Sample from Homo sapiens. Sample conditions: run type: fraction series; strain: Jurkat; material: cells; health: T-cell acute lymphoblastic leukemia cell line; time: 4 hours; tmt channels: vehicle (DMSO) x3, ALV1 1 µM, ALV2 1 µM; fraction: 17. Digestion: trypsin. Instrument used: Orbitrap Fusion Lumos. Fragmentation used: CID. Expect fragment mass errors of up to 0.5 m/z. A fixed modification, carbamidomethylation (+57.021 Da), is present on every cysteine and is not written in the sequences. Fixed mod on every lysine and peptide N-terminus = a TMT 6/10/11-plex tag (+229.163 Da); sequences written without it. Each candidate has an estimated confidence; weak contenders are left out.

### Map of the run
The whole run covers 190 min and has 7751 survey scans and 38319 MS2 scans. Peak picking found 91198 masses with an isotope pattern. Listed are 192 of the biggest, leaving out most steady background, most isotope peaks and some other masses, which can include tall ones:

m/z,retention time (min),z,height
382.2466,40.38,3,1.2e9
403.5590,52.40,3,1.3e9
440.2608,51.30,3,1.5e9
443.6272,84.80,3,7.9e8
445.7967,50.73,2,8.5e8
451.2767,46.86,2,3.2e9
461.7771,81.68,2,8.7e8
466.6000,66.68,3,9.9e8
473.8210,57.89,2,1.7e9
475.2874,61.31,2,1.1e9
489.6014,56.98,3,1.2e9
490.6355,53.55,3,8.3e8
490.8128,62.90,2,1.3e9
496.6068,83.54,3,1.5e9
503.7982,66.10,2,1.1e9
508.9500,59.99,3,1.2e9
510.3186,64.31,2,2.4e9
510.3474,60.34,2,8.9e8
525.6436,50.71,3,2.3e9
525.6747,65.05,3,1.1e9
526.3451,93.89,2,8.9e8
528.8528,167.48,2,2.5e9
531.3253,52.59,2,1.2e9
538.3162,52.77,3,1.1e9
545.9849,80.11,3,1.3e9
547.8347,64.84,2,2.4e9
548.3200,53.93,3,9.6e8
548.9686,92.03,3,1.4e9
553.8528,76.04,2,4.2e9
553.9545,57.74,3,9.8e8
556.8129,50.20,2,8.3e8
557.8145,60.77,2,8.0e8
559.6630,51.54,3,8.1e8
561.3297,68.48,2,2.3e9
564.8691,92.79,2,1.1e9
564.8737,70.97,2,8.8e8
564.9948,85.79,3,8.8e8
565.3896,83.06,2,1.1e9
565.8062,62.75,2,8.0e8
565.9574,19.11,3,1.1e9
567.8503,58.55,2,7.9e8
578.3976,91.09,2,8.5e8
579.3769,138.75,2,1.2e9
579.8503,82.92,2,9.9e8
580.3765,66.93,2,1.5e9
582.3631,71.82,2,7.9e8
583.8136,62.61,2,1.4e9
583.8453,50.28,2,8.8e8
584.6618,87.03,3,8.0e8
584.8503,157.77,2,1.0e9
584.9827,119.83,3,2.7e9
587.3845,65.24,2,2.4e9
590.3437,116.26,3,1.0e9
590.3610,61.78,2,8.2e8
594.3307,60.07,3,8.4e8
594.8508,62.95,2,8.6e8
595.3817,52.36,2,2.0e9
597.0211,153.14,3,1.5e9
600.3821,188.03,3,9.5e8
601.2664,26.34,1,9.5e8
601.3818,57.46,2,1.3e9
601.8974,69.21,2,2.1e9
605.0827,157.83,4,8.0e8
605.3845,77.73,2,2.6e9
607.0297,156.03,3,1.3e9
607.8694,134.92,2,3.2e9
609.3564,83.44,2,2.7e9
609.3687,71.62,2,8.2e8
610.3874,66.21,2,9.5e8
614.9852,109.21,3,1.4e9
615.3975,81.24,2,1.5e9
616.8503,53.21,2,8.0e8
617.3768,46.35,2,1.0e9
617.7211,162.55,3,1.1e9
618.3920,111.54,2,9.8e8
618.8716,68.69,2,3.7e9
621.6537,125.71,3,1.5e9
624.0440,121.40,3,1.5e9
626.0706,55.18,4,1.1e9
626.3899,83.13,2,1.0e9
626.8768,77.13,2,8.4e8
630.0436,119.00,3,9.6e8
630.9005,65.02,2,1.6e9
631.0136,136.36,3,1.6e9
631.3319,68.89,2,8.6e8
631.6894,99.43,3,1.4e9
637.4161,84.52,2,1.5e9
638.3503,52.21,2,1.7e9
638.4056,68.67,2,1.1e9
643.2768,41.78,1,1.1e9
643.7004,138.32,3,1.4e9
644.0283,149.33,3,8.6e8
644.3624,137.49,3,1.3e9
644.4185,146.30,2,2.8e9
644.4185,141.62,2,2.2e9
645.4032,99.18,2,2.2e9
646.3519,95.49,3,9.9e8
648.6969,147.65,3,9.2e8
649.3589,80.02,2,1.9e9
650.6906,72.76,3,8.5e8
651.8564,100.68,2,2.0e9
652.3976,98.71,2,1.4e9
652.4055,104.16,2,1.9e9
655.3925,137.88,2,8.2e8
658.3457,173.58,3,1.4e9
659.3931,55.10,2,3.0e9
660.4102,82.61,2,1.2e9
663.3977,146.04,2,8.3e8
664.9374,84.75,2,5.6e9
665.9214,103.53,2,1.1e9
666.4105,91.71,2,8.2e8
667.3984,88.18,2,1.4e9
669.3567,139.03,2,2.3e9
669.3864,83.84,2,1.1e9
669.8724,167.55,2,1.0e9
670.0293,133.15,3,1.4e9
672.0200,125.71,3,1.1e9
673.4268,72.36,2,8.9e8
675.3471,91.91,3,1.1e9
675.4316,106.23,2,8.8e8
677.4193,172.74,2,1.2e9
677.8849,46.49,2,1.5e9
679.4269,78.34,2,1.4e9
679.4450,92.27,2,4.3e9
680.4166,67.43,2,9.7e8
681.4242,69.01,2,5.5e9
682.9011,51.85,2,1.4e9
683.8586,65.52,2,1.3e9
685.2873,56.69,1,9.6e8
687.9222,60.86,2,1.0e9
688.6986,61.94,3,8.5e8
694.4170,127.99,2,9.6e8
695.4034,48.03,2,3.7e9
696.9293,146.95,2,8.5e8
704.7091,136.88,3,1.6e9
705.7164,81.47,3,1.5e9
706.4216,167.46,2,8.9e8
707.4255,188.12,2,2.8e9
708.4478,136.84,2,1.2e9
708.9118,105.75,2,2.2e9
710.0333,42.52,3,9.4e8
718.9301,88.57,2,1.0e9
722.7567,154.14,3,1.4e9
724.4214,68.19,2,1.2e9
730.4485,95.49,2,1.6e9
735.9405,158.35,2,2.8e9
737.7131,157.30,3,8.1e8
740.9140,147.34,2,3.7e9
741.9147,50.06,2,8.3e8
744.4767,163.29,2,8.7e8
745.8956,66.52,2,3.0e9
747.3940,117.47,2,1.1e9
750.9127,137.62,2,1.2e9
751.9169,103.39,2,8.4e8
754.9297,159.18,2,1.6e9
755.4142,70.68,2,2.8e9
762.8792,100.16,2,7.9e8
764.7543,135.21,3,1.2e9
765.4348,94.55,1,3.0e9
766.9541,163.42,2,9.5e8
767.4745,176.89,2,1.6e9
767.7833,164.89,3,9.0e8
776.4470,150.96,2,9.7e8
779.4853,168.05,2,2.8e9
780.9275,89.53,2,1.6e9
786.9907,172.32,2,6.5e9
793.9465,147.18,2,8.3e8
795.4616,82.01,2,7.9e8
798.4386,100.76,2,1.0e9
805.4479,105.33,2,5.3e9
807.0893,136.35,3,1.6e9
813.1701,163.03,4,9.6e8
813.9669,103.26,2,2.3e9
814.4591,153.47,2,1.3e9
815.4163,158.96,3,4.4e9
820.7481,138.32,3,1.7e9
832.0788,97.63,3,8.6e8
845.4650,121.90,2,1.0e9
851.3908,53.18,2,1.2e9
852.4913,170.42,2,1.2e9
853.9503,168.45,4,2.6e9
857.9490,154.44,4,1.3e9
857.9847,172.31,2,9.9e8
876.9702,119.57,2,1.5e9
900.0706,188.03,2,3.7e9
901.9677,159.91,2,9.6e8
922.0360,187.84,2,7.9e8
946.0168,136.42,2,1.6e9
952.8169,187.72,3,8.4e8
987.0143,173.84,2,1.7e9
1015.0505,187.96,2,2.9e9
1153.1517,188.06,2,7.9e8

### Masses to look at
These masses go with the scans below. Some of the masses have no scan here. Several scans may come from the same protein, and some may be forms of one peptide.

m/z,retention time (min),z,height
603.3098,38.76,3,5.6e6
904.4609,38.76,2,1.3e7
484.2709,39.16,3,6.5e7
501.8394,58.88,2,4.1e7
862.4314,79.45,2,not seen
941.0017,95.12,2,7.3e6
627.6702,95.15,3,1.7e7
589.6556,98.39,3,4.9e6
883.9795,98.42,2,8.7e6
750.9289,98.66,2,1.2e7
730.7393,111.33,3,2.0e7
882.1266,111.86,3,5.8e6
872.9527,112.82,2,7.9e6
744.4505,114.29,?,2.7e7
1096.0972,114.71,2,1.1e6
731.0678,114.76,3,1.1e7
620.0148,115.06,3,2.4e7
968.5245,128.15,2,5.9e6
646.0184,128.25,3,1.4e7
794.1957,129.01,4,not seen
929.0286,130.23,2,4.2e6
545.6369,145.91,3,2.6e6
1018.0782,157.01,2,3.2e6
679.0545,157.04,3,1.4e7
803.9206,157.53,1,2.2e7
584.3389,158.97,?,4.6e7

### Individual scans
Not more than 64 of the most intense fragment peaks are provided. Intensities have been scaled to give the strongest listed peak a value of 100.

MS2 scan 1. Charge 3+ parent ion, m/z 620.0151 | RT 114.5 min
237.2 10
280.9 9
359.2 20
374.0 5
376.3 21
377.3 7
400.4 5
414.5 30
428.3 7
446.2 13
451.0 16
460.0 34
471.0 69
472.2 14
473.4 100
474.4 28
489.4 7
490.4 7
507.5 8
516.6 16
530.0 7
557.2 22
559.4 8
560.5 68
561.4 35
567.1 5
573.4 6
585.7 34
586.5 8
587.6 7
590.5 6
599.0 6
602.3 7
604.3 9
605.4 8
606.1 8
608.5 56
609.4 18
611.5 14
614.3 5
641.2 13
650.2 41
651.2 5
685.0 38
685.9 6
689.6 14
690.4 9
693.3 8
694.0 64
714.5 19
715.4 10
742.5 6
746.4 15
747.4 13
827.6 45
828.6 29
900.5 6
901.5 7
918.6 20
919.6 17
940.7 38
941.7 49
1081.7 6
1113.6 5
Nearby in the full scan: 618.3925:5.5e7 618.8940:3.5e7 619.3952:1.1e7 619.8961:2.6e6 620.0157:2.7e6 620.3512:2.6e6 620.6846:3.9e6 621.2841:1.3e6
Assigned peaks: y(1) 376.3, y(2) 473.4, y(2)^2 237.2, y(3) 560.5, y(3)^2 280.9, y(4) 689.6, y(5) 746.4, y(5)^2 374.0, y(7) 918.6, y(7)^2 460.0, y(8)^2 516.6, b(4) 714.5, b(5) 827.6, b(5)^2 414.5, b(6) 940.7, b(6)^2 471.0, b(8)^2 557.2, b(9)^2 585.7, b(10)^2 650.2, y(7)-H2O 900.5, y(7)-NH3 901.5, y(7)-H2O^2 451.0, y(8)-H2O^2 507.5, y(1) 13C 377.3, y(2) 13C 474.4, b(4) 13C 715.4, b(5) 13C 828.6
Candidate: NLEQILN(+0.98)GGESPK
Posterior probability: 95%
Protein: Striatin-3 (STRN3, Q13033)

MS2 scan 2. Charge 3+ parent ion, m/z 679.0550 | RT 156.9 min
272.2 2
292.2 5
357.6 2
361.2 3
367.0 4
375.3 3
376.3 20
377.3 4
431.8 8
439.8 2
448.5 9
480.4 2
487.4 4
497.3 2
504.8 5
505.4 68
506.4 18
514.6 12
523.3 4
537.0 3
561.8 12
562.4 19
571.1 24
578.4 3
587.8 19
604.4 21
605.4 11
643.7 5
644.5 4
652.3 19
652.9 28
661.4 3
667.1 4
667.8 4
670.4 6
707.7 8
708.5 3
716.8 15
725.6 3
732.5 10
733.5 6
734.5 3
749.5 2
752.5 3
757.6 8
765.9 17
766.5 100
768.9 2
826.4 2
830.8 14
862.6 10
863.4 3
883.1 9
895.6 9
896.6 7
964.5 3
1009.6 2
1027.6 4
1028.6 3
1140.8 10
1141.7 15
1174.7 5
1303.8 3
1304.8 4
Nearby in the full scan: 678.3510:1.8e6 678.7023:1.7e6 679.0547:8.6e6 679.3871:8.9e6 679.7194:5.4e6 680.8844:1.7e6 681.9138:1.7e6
Assigned peaks: y(1) 376.3, y(2) 505.4, y(3) 604.4, y(4) 732.5, y(5) 895.6, y(5)^2 448.5, y(12)^2 826.4, b(3) 497.3, b(8) 1027.6, b(8)^2 514.6, b(9) 1140.8, b(9)^2 571.1, b(10) 1303.8, b(10)^2 652.3, b(11)^2 716.8, b(12)^2 765.9, b(13)^2 830.8, y(2)-H2O 487.4, b(8)-H2O 1009.6, b(9)-H2O^2 561.8, y(1) 13C 377.3, y(2) 13C 506.4
Candidate: GPLSLDNTLYQVEK
Posterior probability: 99%
Protein: Kinesin-like protein KIF16B (KIF16B, Q96L93)

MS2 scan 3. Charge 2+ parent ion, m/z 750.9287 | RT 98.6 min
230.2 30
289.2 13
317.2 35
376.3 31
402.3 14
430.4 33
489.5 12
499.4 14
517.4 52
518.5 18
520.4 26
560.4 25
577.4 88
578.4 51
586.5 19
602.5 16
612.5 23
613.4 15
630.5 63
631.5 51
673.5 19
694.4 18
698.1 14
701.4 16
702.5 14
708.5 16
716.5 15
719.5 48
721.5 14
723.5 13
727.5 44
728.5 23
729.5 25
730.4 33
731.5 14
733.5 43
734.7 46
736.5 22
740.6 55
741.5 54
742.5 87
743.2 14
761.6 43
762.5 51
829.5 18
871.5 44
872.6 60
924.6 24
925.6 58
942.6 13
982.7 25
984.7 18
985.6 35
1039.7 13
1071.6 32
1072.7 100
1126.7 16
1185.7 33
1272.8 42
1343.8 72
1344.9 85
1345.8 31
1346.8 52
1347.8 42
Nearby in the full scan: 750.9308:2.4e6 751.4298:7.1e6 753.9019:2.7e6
Assigned peaks: y(1) 376.3, y(3) 520.4, y(4) 577.4, y(5) 740.6, y(6) 871.5, y(7) 984.7, y(8) 1071.6, b(1) 317.2, b(2) 430.4, b(3) 517.4, b(4) 630.5, b(5) 761.6, b(6) 924.6, y(4)-NH3 560.4, y(5)-NH3 723.5, b(3)-H2O 499.4, b(4)-H2O 612.5, a(1) 289.2, a(2) 402.3, a(3) 489.5, a(4) 602.5, b(3) 13C 518.5
Candidate: SISLMYGGSK
Posterior probability: 99%
Protein: Src-like-adapter (SLA, Q13239)

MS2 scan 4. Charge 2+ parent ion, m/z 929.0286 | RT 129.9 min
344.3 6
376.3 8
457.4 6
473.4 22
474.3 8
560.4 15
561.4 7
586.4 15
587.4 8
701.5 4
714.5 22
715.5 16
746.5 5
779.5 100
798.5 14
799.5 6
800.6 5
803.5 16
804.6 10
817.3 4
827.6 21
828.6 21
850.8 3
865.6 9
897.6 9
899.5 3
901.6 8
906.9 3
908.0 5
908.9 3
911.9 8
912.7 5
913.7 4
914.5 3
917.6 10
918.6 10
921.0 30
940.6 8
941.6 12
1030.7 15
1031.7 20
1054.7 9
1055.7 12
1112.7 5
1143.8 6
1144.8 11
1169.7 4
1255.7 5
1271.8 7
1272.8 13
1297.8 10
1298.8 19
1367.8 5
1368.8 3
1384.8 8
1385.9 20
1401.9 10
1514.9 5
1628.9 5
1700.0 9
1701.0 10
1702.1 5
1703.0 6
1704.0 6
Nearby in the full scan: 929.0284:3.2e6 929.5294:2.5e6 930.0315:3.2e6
Compared with scan 1, the neutral mass is about 0.98 Da lighter. Shared peaks include that scan's b(4), b(5), b(6), y(1), y(2), y(3) and y(5).
Assigned peaks: y(1) 376.3, y(2) 473.4, y(3) 560.4, y(5) 746.5, y(6) 803.5, y(7) 917.6, y(8) 1030.7, y(9) 1143.8, y(10) 1271.8, b(1) 344.3, b(2) 457.4, b(3) 586.4, b(4) 714.5, b(5) 827.6, b(6) 940.6, b(7) 1054.7, b(10) 1297.8, b(11) 1384.8, y(7)-H2O 899.5, b(11)-NH3 1367.8, parent-NH3^2 921.0, y(2) 13C 474.3, y(3) 13C 561.4, y(6) 13C 804.6, b(11)-NH3 13C 1368.8
Candidate: NLEQILNGGESPK
Posterior probability: 99%
Protein: Striatin-3 (STRN3, Q13033)

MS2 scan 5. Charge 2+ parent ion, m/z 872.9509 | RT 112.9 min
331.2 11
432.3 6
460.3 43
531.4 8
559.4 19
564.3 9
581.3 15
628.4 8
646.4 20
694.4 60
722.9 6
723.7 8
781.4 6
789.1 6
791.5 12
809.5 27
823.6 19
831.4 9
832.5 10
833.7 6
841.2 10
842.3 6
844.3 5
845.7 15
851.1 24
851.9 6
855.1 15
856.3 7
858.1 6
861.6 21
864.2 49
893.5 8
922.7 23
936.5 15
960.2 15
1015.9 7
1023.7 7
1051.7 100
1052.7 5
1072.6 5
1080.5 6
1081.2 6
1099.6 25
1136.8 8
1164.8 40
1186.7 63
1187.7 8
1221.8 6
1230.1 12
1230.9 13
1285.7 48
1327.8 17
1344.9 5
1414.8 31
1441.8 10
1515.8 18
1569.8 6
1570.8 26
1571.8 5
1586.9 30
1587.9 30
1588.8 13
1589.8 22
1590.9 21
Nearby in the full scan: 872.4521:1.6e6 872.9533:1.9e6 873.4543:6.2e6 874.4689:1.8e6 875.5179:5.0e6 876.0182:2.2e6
Assigned peaks: y(4) 581.3, y(5) 694.4, y(6) 823.6, y(7) 936.5, y(8) 1099.6, y(9) 1186.7, y(10) 1285.7, y(11) 1414.8, b(1) 331.2, b(2) 460.3, b(3) 559.4, b(4) 646.4, b(5) 809.5, b(6) 922.7, b(7) 1051.7, b(8) 1164.8, b(9) 1327.8, b(10) 1441.8, b(11) 1570.8, y(4)-NH3 564.3, b(4)-H2O 628.4, b(5)-H2O 791.5, a(2) 432.3, a(3) 531.4, a(5) 781.4, a(7) 1023.7, parent-H2O^2 864.2, b(7) 13C 1052.7, y(9) 13C 1187.7, b(11) 13C 1571.8
Candidate: TEVSYLEIYNER
Posterior probability: 99%
Protein: Kinesin-like protein KIF16B (KIF16B, Q96L93)

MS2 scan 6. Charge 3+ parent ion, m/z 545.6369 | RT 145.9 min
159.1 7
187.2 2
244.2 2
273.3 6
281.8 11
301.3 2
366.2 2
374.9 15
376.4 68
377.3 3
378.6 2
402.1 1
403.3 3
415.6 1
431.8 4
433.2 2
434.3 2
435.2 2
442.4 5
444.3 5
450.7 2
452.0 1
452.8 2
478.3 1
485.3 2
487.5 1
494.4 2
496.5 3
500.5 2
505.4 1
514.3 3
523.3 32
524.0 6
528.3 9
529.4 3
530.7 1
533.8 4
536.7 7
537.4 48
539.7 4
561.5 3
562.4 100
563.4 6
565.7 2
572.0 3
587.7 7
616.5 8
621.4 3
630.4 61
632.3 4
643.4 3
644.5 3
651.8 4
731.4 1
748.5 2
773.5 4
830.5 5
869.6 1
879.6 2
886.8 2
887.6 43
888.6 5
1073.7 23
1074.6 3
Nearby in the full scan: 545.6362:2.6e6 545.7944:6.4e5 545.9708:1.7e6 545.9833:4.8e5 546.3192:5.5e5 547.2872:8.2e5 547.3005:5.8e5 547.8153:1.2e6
Assigned peaks: y(1) 376.4, y(2) 562.4, y(2)^2 281.8, y(3) 748.5, y(3)^2 374.9, y(4)^2 403.3, y(5)^2 431.8, y(6)^2 496.5, b(2) 442.4, b(4) 644.5, b(5) 773.5, b(6) 830.5, b(7) 887.6, b(7)^2 444.3, b(8) 1073.7, b(8)^2 537.4, b(9)^2 630.4, b(8)-H2O^2 528.3, b(9)-H2O^2 621.4, a(4) 616.5, imm W 159.1, y(1) 13C 377.3, y(2) 13C 563.4, b(7) 13C 888.6, b(8) 13C 1074.6
Candidate: VISDEGGWWK
Posterior probability: 99%
Protein: Src-like-adapter (SLA, Q13239)

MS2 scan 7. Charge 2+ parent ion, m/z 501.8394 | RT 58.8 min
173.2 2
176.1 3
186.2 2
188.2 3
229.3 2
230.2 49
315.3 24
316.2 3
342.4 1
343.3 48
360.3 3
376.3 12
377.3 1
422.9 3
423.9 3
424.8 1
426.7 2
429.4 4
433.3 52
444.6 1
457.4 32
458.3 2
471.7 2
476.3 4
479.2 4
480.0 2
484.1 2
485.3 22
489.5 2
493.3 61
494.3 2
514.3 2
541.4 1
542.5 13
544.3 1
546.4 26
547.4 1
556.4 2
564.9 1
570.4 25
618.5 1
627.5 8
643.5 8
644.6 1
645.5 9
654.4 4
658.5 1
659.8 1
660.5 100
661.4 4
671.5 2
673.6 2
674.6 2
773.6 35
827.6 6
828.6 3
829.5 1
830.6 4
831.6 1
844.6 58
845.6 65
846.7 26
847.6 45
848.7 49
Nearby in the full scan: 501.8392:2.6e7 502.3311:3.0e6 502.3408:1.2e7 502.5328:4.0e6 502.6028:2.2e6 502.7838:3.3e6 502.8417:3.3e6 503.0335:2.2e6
Assigned peaks: nothing assigned
Candidate: no peptide assigned

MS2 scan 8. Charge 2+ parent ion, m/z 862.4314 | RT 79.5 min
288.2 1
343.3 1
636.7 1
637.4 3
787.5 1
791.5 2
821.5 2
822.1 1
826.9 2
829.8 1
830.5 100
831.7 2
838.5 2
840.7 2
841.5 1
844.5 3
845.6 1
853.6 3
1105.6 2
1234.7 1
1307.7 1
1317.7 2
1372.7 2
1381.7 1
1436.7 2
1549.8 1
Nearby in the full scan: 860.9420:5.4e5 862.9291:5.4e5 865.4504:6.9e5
Assigned peaks: y(2) 288.2, b(1) 343.3, b(9) 1307.7, b(10) 1436.7, b(11) 1549.8, parent-H2O^2 853.6
Candidate: LM(+15.99)EQCASLEELR
Posterior probability: 90%
Protein: Protein adenylyltransferase SelO, mitochondrial (SELENOO, Q9BVL4)

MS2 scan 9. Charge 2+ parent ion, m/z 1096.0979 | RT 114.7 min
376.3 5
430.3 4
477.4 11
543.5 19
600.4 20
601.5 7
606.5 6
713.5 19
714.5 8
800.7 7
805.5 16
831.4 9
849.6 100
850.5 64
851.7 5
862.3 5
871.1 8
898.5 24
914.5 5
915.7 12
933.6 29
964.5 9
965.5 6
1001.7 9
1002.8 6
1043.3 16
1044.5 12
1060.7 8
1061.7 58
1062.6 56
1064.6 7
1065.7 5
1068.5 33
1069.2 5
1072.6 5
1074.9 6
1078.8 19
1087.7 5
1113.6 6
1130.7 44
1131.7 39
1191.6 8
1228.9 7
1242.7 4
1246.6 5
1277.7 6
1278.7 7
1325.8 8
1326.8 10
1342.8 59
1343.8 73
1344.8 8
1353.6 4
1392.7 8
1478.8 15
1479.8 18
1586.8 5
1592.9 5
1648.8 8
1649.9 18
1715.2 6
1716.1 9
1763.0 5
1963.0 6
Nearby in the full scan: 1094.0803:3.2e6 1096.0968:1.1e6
Assigned peaks: y(1) 376.3, y(2) 477.4, y(3) 606.5, y(6) 849.6, y(7) 964.5, y(8) 1061.7, y(10) 1277.7, y(12) 1478.8, y(14) 1648.8, b(2) 430.3, b(3) 543.5, b(4) 600.4, b(5) 713.5, b(6) 800.7, b(7) 914.5, b(8) 1001.7, b(9) 1130.7, b(11) 1342.8, b(9)-NH3 1113.6, b(11)-NH3 1325.8, b(4) 13C 601.5, b(5) 13C 714.5, y(6) 13C 850.5, y(7) 13C 965.5, b(8) 13C 1002.8, b(9) 13C 1131.7
Candidate: SLLGLSNSEPN(+0.98)GSVETK
Posterior probability: 99%
Protein: Striatin-3 (STRN3, Q13033)

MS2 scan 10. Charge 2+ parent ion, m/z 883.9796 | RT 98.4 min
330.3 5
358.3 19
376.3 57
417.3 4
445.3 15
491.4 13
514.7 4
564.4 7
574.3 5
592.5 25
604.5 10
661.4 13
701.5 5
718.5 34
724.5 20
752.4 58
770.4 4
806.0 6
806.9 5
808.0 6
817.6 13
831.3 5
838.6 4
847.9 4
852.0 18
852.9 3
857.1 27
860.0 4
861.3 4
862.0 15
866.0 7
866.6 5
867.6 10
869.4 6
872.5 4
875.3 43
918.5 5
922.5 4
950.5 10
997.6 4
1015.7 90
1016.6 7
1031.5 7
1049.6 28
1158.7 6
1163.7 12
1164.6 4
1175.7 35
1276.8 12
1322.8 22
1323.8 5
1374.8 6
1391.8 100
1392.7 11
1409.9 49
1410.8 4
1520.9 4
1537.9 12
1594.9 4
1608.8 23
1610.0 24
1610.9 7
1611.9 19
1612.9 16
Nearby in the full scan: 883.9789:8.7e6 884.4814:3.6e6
Assigned peaks: y(1) 376.3, y(2) 491.4, y(3) 604.5, y(4) 718.5, y(5) 817.6, y(6) 918.5, y(7) 1015.7, y(8) 1175.7, y(9) 1322.8, y(10) 1409.9, b(1) 358.3, b(2) 445.3, b(3) 592.5, b(4) 752.4, b(6) 950.5, b(7) 1049.6, b(8) 1163.7, b(9) 1276.8, b(10) 1391.8, y(4)-NH3 701.5, y(7)-H2O 997.6, y(8)-NH3 1158.7, b(3)-H2O 574.3, b(7)-H2O 1031.5, b(10)-NH3 1374.8, a(1) 330.3, a(2) 417.3, a(3) 564.4, a(4) 724.5, a(6) 922.5, parent-H2O^2 875.3, y(7) 13C 1016.6, b(8) 13C 1164.6, y(9) 13C 1323.8, b(10) 13C 1392.7, y(10) 13C 1410.8
Candidate: QSFCPTVNLDK
Posterior probability: 99%
Protein: Large ribosomal subunit protein uL15 (RPL27A, P46776)

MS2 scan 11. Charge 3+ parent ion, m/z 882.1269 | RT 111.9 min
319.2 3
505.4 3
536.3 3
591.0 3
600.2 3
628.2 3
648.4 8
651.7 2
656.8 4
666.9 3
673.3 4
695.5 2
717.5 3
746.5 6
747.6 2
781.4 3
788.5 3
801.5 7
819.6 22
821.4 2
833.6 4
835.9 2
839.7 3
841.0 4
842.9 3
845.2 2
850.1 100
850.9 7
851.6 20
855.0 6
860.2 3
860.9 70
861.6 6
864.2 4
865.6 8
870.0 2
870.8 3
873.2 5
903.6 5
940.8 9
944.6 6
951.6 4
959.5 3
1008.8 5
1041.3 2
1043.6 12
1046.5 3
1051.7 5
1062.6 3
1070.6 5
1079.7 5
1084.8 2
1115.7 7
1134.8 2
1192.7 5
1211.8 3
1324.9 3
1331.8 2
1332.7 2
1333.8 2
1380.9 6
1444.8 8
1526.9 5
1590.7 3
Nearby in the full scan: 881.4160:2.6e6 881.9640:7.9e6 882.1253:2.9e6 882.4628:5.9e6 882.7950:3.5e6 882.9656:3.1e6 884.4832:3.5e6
Assigned peaks: y(2) 536.3, y(3) 673.3, y(4) 788.5, y(5) 951.6, y(6) 1079.7, y(7) 1192.7, y(9)^2 717.5, y(17)^2 1070.6, b(2) 505.4, b(7) 944.6, b(8) 1043.6, b(10) 1211.8, b(11) 1324.9
Candidate: QM(+15.99)PIGGDVPALQLQYDHCK
Posterior probability: 90%
Protein: Utrophin (UTRN, P46939)

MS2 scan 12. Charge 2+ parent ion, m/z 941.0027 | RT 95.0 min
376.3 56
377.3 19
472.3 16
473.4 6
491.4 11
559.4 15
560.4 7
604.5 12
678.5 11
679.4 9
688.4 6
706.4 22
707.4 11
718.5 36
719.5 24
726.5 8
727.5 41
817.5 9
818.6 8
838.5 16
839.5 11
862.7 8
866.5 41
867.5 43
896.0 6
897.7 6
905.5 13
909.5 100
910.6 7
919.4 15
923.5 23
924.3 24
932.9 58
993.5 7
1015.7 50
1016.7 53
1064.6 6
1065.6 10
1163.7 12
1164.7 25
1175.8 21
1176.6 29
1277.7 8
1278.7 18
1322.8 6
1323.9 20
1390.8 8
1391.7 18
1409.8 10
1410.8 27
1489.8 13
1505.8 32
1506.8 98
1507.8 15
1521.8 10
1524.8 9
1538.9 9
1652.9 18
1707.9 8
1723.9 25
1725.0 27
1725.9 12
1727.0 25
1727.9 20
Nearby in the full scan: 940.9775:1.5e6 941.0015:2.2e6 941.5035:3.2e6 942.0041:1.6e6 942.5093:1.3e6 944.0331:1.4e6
Against scan 10, the neutral mass is about 114.05 Da heavier. Recurring here: scan 10's y(2), y(3), y(4), y(5), y(7), y(8), y(9) and y(10). Moved by the same mass: scan 10's b(1) to 472.3 (b(2) here), b(2) to 559.4 (b(3) here), b(3) to 706.4 (b(4) here), b(4) to 866.5 (b(5) here), b(6) to 1064.6 (b(7) here).
Assigned peaks: y(1) 376.3, y(2) 491.4, y(3) 604.5, y(4) 718.5, y(5) 817.5, y(7) 1015.7, y(8) 1175.8, y(9) 1322.8, y(10) 1409.8, b(2) 472.3, b(3) 559.4, b(4) 706.4, b(5) 866.5, b(7) 1064.6, b(8) 1163.7, b(9) 1277.7, b(10) 1390.8, b(11) 1505.8, y(10)-H2O 1391.7, b(4)-H2O 688.4, a(4) 678.5, a(5) 838.5, parent-NH3^2 932.9, y(1) 13C 377.3, b(3) 13C 560.4, b(4) 13C 707.4
Candidate: NQSFCPTVNLDK
Posterior probability: 99%
Protein: Large ribosomal subunit protein uL15 (RPL27A, P46776)

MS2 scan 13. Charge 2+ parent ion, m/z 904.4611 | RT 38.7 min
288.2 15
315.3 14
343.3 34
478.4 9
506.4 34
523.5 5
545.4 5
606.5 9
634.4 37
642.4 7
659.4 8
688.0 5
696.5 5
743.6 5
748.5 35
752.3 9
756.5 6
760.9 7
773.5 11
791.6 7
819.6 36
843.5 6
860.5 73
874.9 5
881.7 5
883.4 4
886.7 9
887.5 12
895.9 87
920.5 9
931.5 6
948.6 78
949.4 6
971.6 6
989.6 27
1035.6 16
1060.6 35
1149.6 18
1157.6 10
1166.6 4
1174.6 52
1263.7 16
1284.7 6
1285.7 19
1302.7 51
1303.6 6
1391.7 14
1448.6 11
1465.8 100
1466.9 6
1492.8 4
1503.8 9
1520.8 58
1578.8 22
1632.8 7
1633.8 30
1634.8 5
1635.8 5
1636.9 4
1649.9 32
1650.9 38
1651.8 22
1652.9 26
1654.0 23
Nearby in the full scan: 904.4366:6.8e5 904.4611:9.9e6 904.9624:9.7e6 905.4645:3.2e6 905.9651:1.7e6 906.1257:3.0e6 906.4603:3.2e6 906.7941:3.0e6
Assigned peaks: y(2) 288.2, y(4) 545.4, y(5) 659.4, y(6) 773.5, y(7) 860.5, y(8) 989.6, y(9) 1060.6, y(10) 1174.6, y(11) 1302.7, y(12) 1465.8, b(1) 343.3, b(2) 506.4, b(3) 634.4, b(4) 748.5, b(5) 819.6, b(6) 948.6, b(7) 1035.6, b(8) 1149.6, b(9) 1263.7, b(10) 1391.7, b(11) 1520.8, b(12) 1633.8, y(5)-NH3 642.4, y(6)-NH3 756.5, y(7)-NH3 843.5, y(8)-H2O 971.6, y(10)-NH3 1157.6, y(11)-H2O 1284.7, y(11)-NH3 1285.7, y(12)-NH3 1448.6, b(6)-NH3 931.5, b(11)-NH3 1503.8, a(1) 315.3, a(2) 478.4, a(3) 606.5, a(5) 791.6, a(6) 920.5, a(11) 1492.8, parent-H2O^2 895.9, b(6) 13C 949.4, y(11) 13C 1303.6, y(12) 13C 1466.9, b(12) 13C 1634.8
Candidate: LYQNAESNNQELR
Posterior probability: 99%
Protein: Angiogenic factor with G patch and FHA domains 1 (AGGF1, Q8N302)

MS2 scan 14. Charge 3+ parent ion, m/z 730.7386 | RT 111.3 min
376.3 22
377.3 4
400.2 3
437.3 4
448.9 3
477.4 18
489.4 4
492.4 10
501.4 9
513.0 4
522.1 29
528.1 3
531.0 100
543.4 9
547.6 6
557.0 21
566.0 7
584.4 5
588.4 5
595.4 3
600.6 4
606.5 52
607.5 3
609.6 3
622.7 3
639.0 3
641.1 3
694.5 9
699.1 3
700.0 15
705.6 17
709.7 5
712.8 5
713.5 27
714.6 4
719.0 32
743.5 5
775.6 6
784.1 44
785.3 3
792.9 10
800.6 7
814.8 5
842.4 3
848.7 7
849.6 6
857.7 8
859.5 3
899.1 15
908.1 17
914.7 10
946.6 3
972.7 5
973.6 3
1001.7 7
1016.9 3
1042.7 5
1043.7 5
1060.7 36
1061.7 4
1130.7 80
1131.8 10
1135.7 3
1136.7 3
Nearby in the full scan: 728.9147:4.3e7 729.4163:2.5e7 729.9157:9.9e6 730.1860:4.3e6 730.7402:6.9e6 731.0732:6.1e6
Relative to scan 9, this peptide measures about 0.99 Da lighter. Recurring here: scan 9's b(5), b(6), b(7), b(8), b(9), y(1), y(2) and y(3).
Assigned peaks: y(1) 376.3, y(2) 477.4, y(3) 606.5, y(4) 705.6, y(8) 1060.7, y(8)^2 531.0, y(9)^2 595.4, y(10)^2 639.0, b(3) 543.4, b(4) 600.6, b(5) 713.5, b(6) 800.6, b(7) 914.7, b(8) 1001.7, b(8)^2 501.4, b(9) 1130.7, b(9)^2 566.0, b(12)^2 700.0, b(13)^2 743.5, b(14)^2 792.9, b(15)^2 857.7, b(16)^2 908.1, y(3)-H2O 588.4, y(5)-NH3 775.6, y(7)-NH3 946.6, y(8)-H2O 1042.7, y(8)-H2O^2 522.1, b(8)-H2O^2 492.4, b(9)-H2O^2 557.0, b(14)-H2O^2 784.1, b(16)-H2O^2 899.1, y(1) 13C 377.3, y(3) 13C 607.5, b(5) 13C 714.6, y(8) 13C 1061.7, b(9) 13C 1131.8
Candidate: SLLGLSNSEPNGSVETK
Posterior probability: 99%
Protein: Striatin-3 (STRN3, Q13033)

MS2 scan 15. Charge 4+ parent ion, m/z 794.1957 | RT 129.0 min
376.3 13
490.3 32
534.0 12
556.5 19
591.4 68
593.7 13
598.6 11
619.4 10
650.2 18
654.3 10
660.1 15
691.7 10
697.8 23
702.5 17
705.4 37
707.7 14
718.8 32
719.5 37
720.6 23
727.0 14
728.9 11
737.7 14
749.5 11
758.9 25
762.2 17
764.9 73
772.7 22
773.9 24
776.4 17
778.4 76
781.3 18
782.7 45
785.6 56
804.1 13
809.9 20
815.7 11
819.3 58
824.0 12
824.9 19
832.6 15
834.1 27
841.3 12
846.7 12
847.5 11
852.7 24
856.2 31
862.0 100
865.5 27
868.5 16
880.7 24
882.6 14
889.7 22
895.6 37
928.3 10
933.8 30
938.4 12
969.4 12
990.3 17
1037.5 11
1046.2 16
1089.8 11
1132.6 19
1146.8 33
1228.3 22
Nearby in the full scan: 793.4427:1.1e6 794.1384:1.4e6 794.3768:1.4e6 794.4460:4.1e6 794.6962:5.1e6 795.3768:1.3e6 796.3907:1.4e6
Assigned peaks: y(1) 376.3, y(2) 490.3, y(3) 591.4, y(4) 719.5, y(5) 882.6, y(13)^2 990.3, b(5) 832.6, b(7)^2 534.0, b(8)^2 598.6, b(10)^2 834.1, b(15)^2 1089.8, b(16)^2 1146.8, b(16)^3 764.9, b(18)^3 862.0, b(19)^3 895.6, y(5)-NH3 865.5, b(4)-NH3 or y(4)-NH3 702.5, y(17)^3 or b(17)^3 819.3, y(17)^2 or b(17)^2 1228.3, y(4) 13C 720.6
Candidate: VFQS(+27.99)LPHENKPLTLSNYQTNK
Posterior probability: 65%
Other contenders: VFQSLPHENKPLT(+27.99)LSNYQTNK (confidence 5%); something else (confidence 30%)
The site of the modification is ambiguous.
Protein: Cystatin-B (CSTB, P04080), if the peptide is right

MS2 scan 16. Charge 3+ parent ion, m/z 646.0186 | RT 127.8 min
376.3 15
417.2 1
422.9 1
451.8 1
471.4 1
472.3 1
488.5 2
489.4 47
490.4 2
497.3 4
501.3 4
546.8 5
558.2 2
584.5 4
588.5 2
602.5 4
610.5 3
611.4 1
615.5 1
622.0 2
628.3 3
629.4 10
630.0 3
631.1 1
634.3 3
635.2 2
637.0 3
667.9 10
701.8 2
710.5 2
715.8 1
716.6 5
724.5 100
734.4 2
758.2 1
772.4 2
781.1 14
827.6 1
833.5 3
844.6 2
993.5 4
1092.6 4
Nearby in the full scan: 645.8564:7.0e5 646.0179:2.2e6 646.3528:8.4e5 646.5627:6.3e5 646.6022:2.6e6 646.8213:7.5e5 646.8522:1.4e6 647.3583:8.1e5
Assigned peaks: y(1) 376.3, y(2) 489.4, y(3) 602.5, y(4) 716.6, y(5) 844.6, b(5) 833.5, b(6) 993.5, b(6)^2 497.3, b(7) 1092.6, b(7)^2 546.8, b(9)^2 667.9, b(10)^2 724.5, b(11)^2 781.1, y(3)-H2O 584.5, y(2) 13C 490.4
Candidate: SENCLCVQNILK
Posterior probability: 99%
Protein: Mucosa-associated lymphoid tissue lymphoma translocation protein 1 (MALT1, Q9UDY8)

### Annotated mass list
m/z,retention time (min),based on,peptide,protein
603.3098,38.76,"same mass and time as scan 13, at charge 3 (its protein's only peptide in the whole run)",LYQNAESNNQELR,AGGF1 (rests on one peptide)
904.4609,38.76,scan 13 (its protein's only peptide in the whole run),LYQNAESNNQELR,AGGF1 (rests on one peptide)
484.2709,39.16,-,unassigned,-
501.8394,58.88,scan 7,unassigned,-
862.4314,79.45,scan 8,LM(+15.99)EQCASLEELR,SELENOO
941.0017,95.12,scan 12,NQSFCPTVNLDK,RPL27A
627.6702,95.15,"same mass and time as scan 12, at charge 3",NQSFCPTVNLDK,RPL27A
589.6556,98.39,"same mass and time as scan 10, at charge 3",QSFCPTVNLDK,RPL27A
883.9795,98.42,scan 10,QSFCPTVNLDK,RPL27A
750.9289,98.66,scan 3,SISLMYGGSK,SLA
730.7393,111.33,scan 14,SLLGLSNSEPNGSVETK,STRN3
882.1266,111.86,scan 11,QM(+15.99)PIGGDVPALQLQYDHCK,UTRN
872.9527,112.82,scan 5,TEVSYLEIYNER,KIF16B
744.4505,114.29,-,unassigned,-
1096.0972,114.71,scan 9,SLLGLSNSEPN(+0.98)GSVETK,STRN3
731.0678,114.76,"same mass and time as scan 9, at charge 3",SLLGLSNSEPN(+0.98)GSVETK,STRN3
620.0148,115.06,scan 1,NLEQILN(+0.98)GGESPK,STRN3
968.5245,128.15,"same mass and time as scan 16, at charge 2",SENCLCVQNILK,MALT1
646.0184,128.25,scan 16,SENCLCVQNILK,MALT1
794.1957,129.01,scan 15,VFQS(+27.99)LPHENKPLTLSNYQTNK (uncertain),"CSTB, if the peptide is right"
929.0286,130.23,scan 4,NLEQILNGGESPK,STRN3
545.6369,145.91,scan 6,VISDEGGWWK,SLA
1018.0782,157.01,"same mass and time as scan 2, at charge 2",GPLSLDNTLYQVEK,KIF16B
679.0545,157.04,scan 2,GPLSLDNTLYQVEK,KIF16B
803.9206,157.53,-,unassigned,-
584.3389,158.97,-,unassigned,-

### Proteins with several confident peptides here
- Scans 1, 4, 9 and 14: 2 peptides of Striatin-3 (STRN3, Q13033). These scans cover residues 202-231 of its 797 residues.
- Scans 2 and 5: 2 peptides of Kinesin-like protein KIF16B (KIF16B, Q96L93). These scans cover residues 146-157 and 934-947 of its 1317 residues.
- Scans 3 and 6: 2 peptides of Src-like-adapter (SLA, Q13239). These scans cover residues 51-60 and 253-262 of its 276 residues.
- Scans 10 and 12: 2 peptides of Large ribosomal subunit protein uL15 (RPL27A, P46776). These scans cover residues 66-77 of its 148 residues.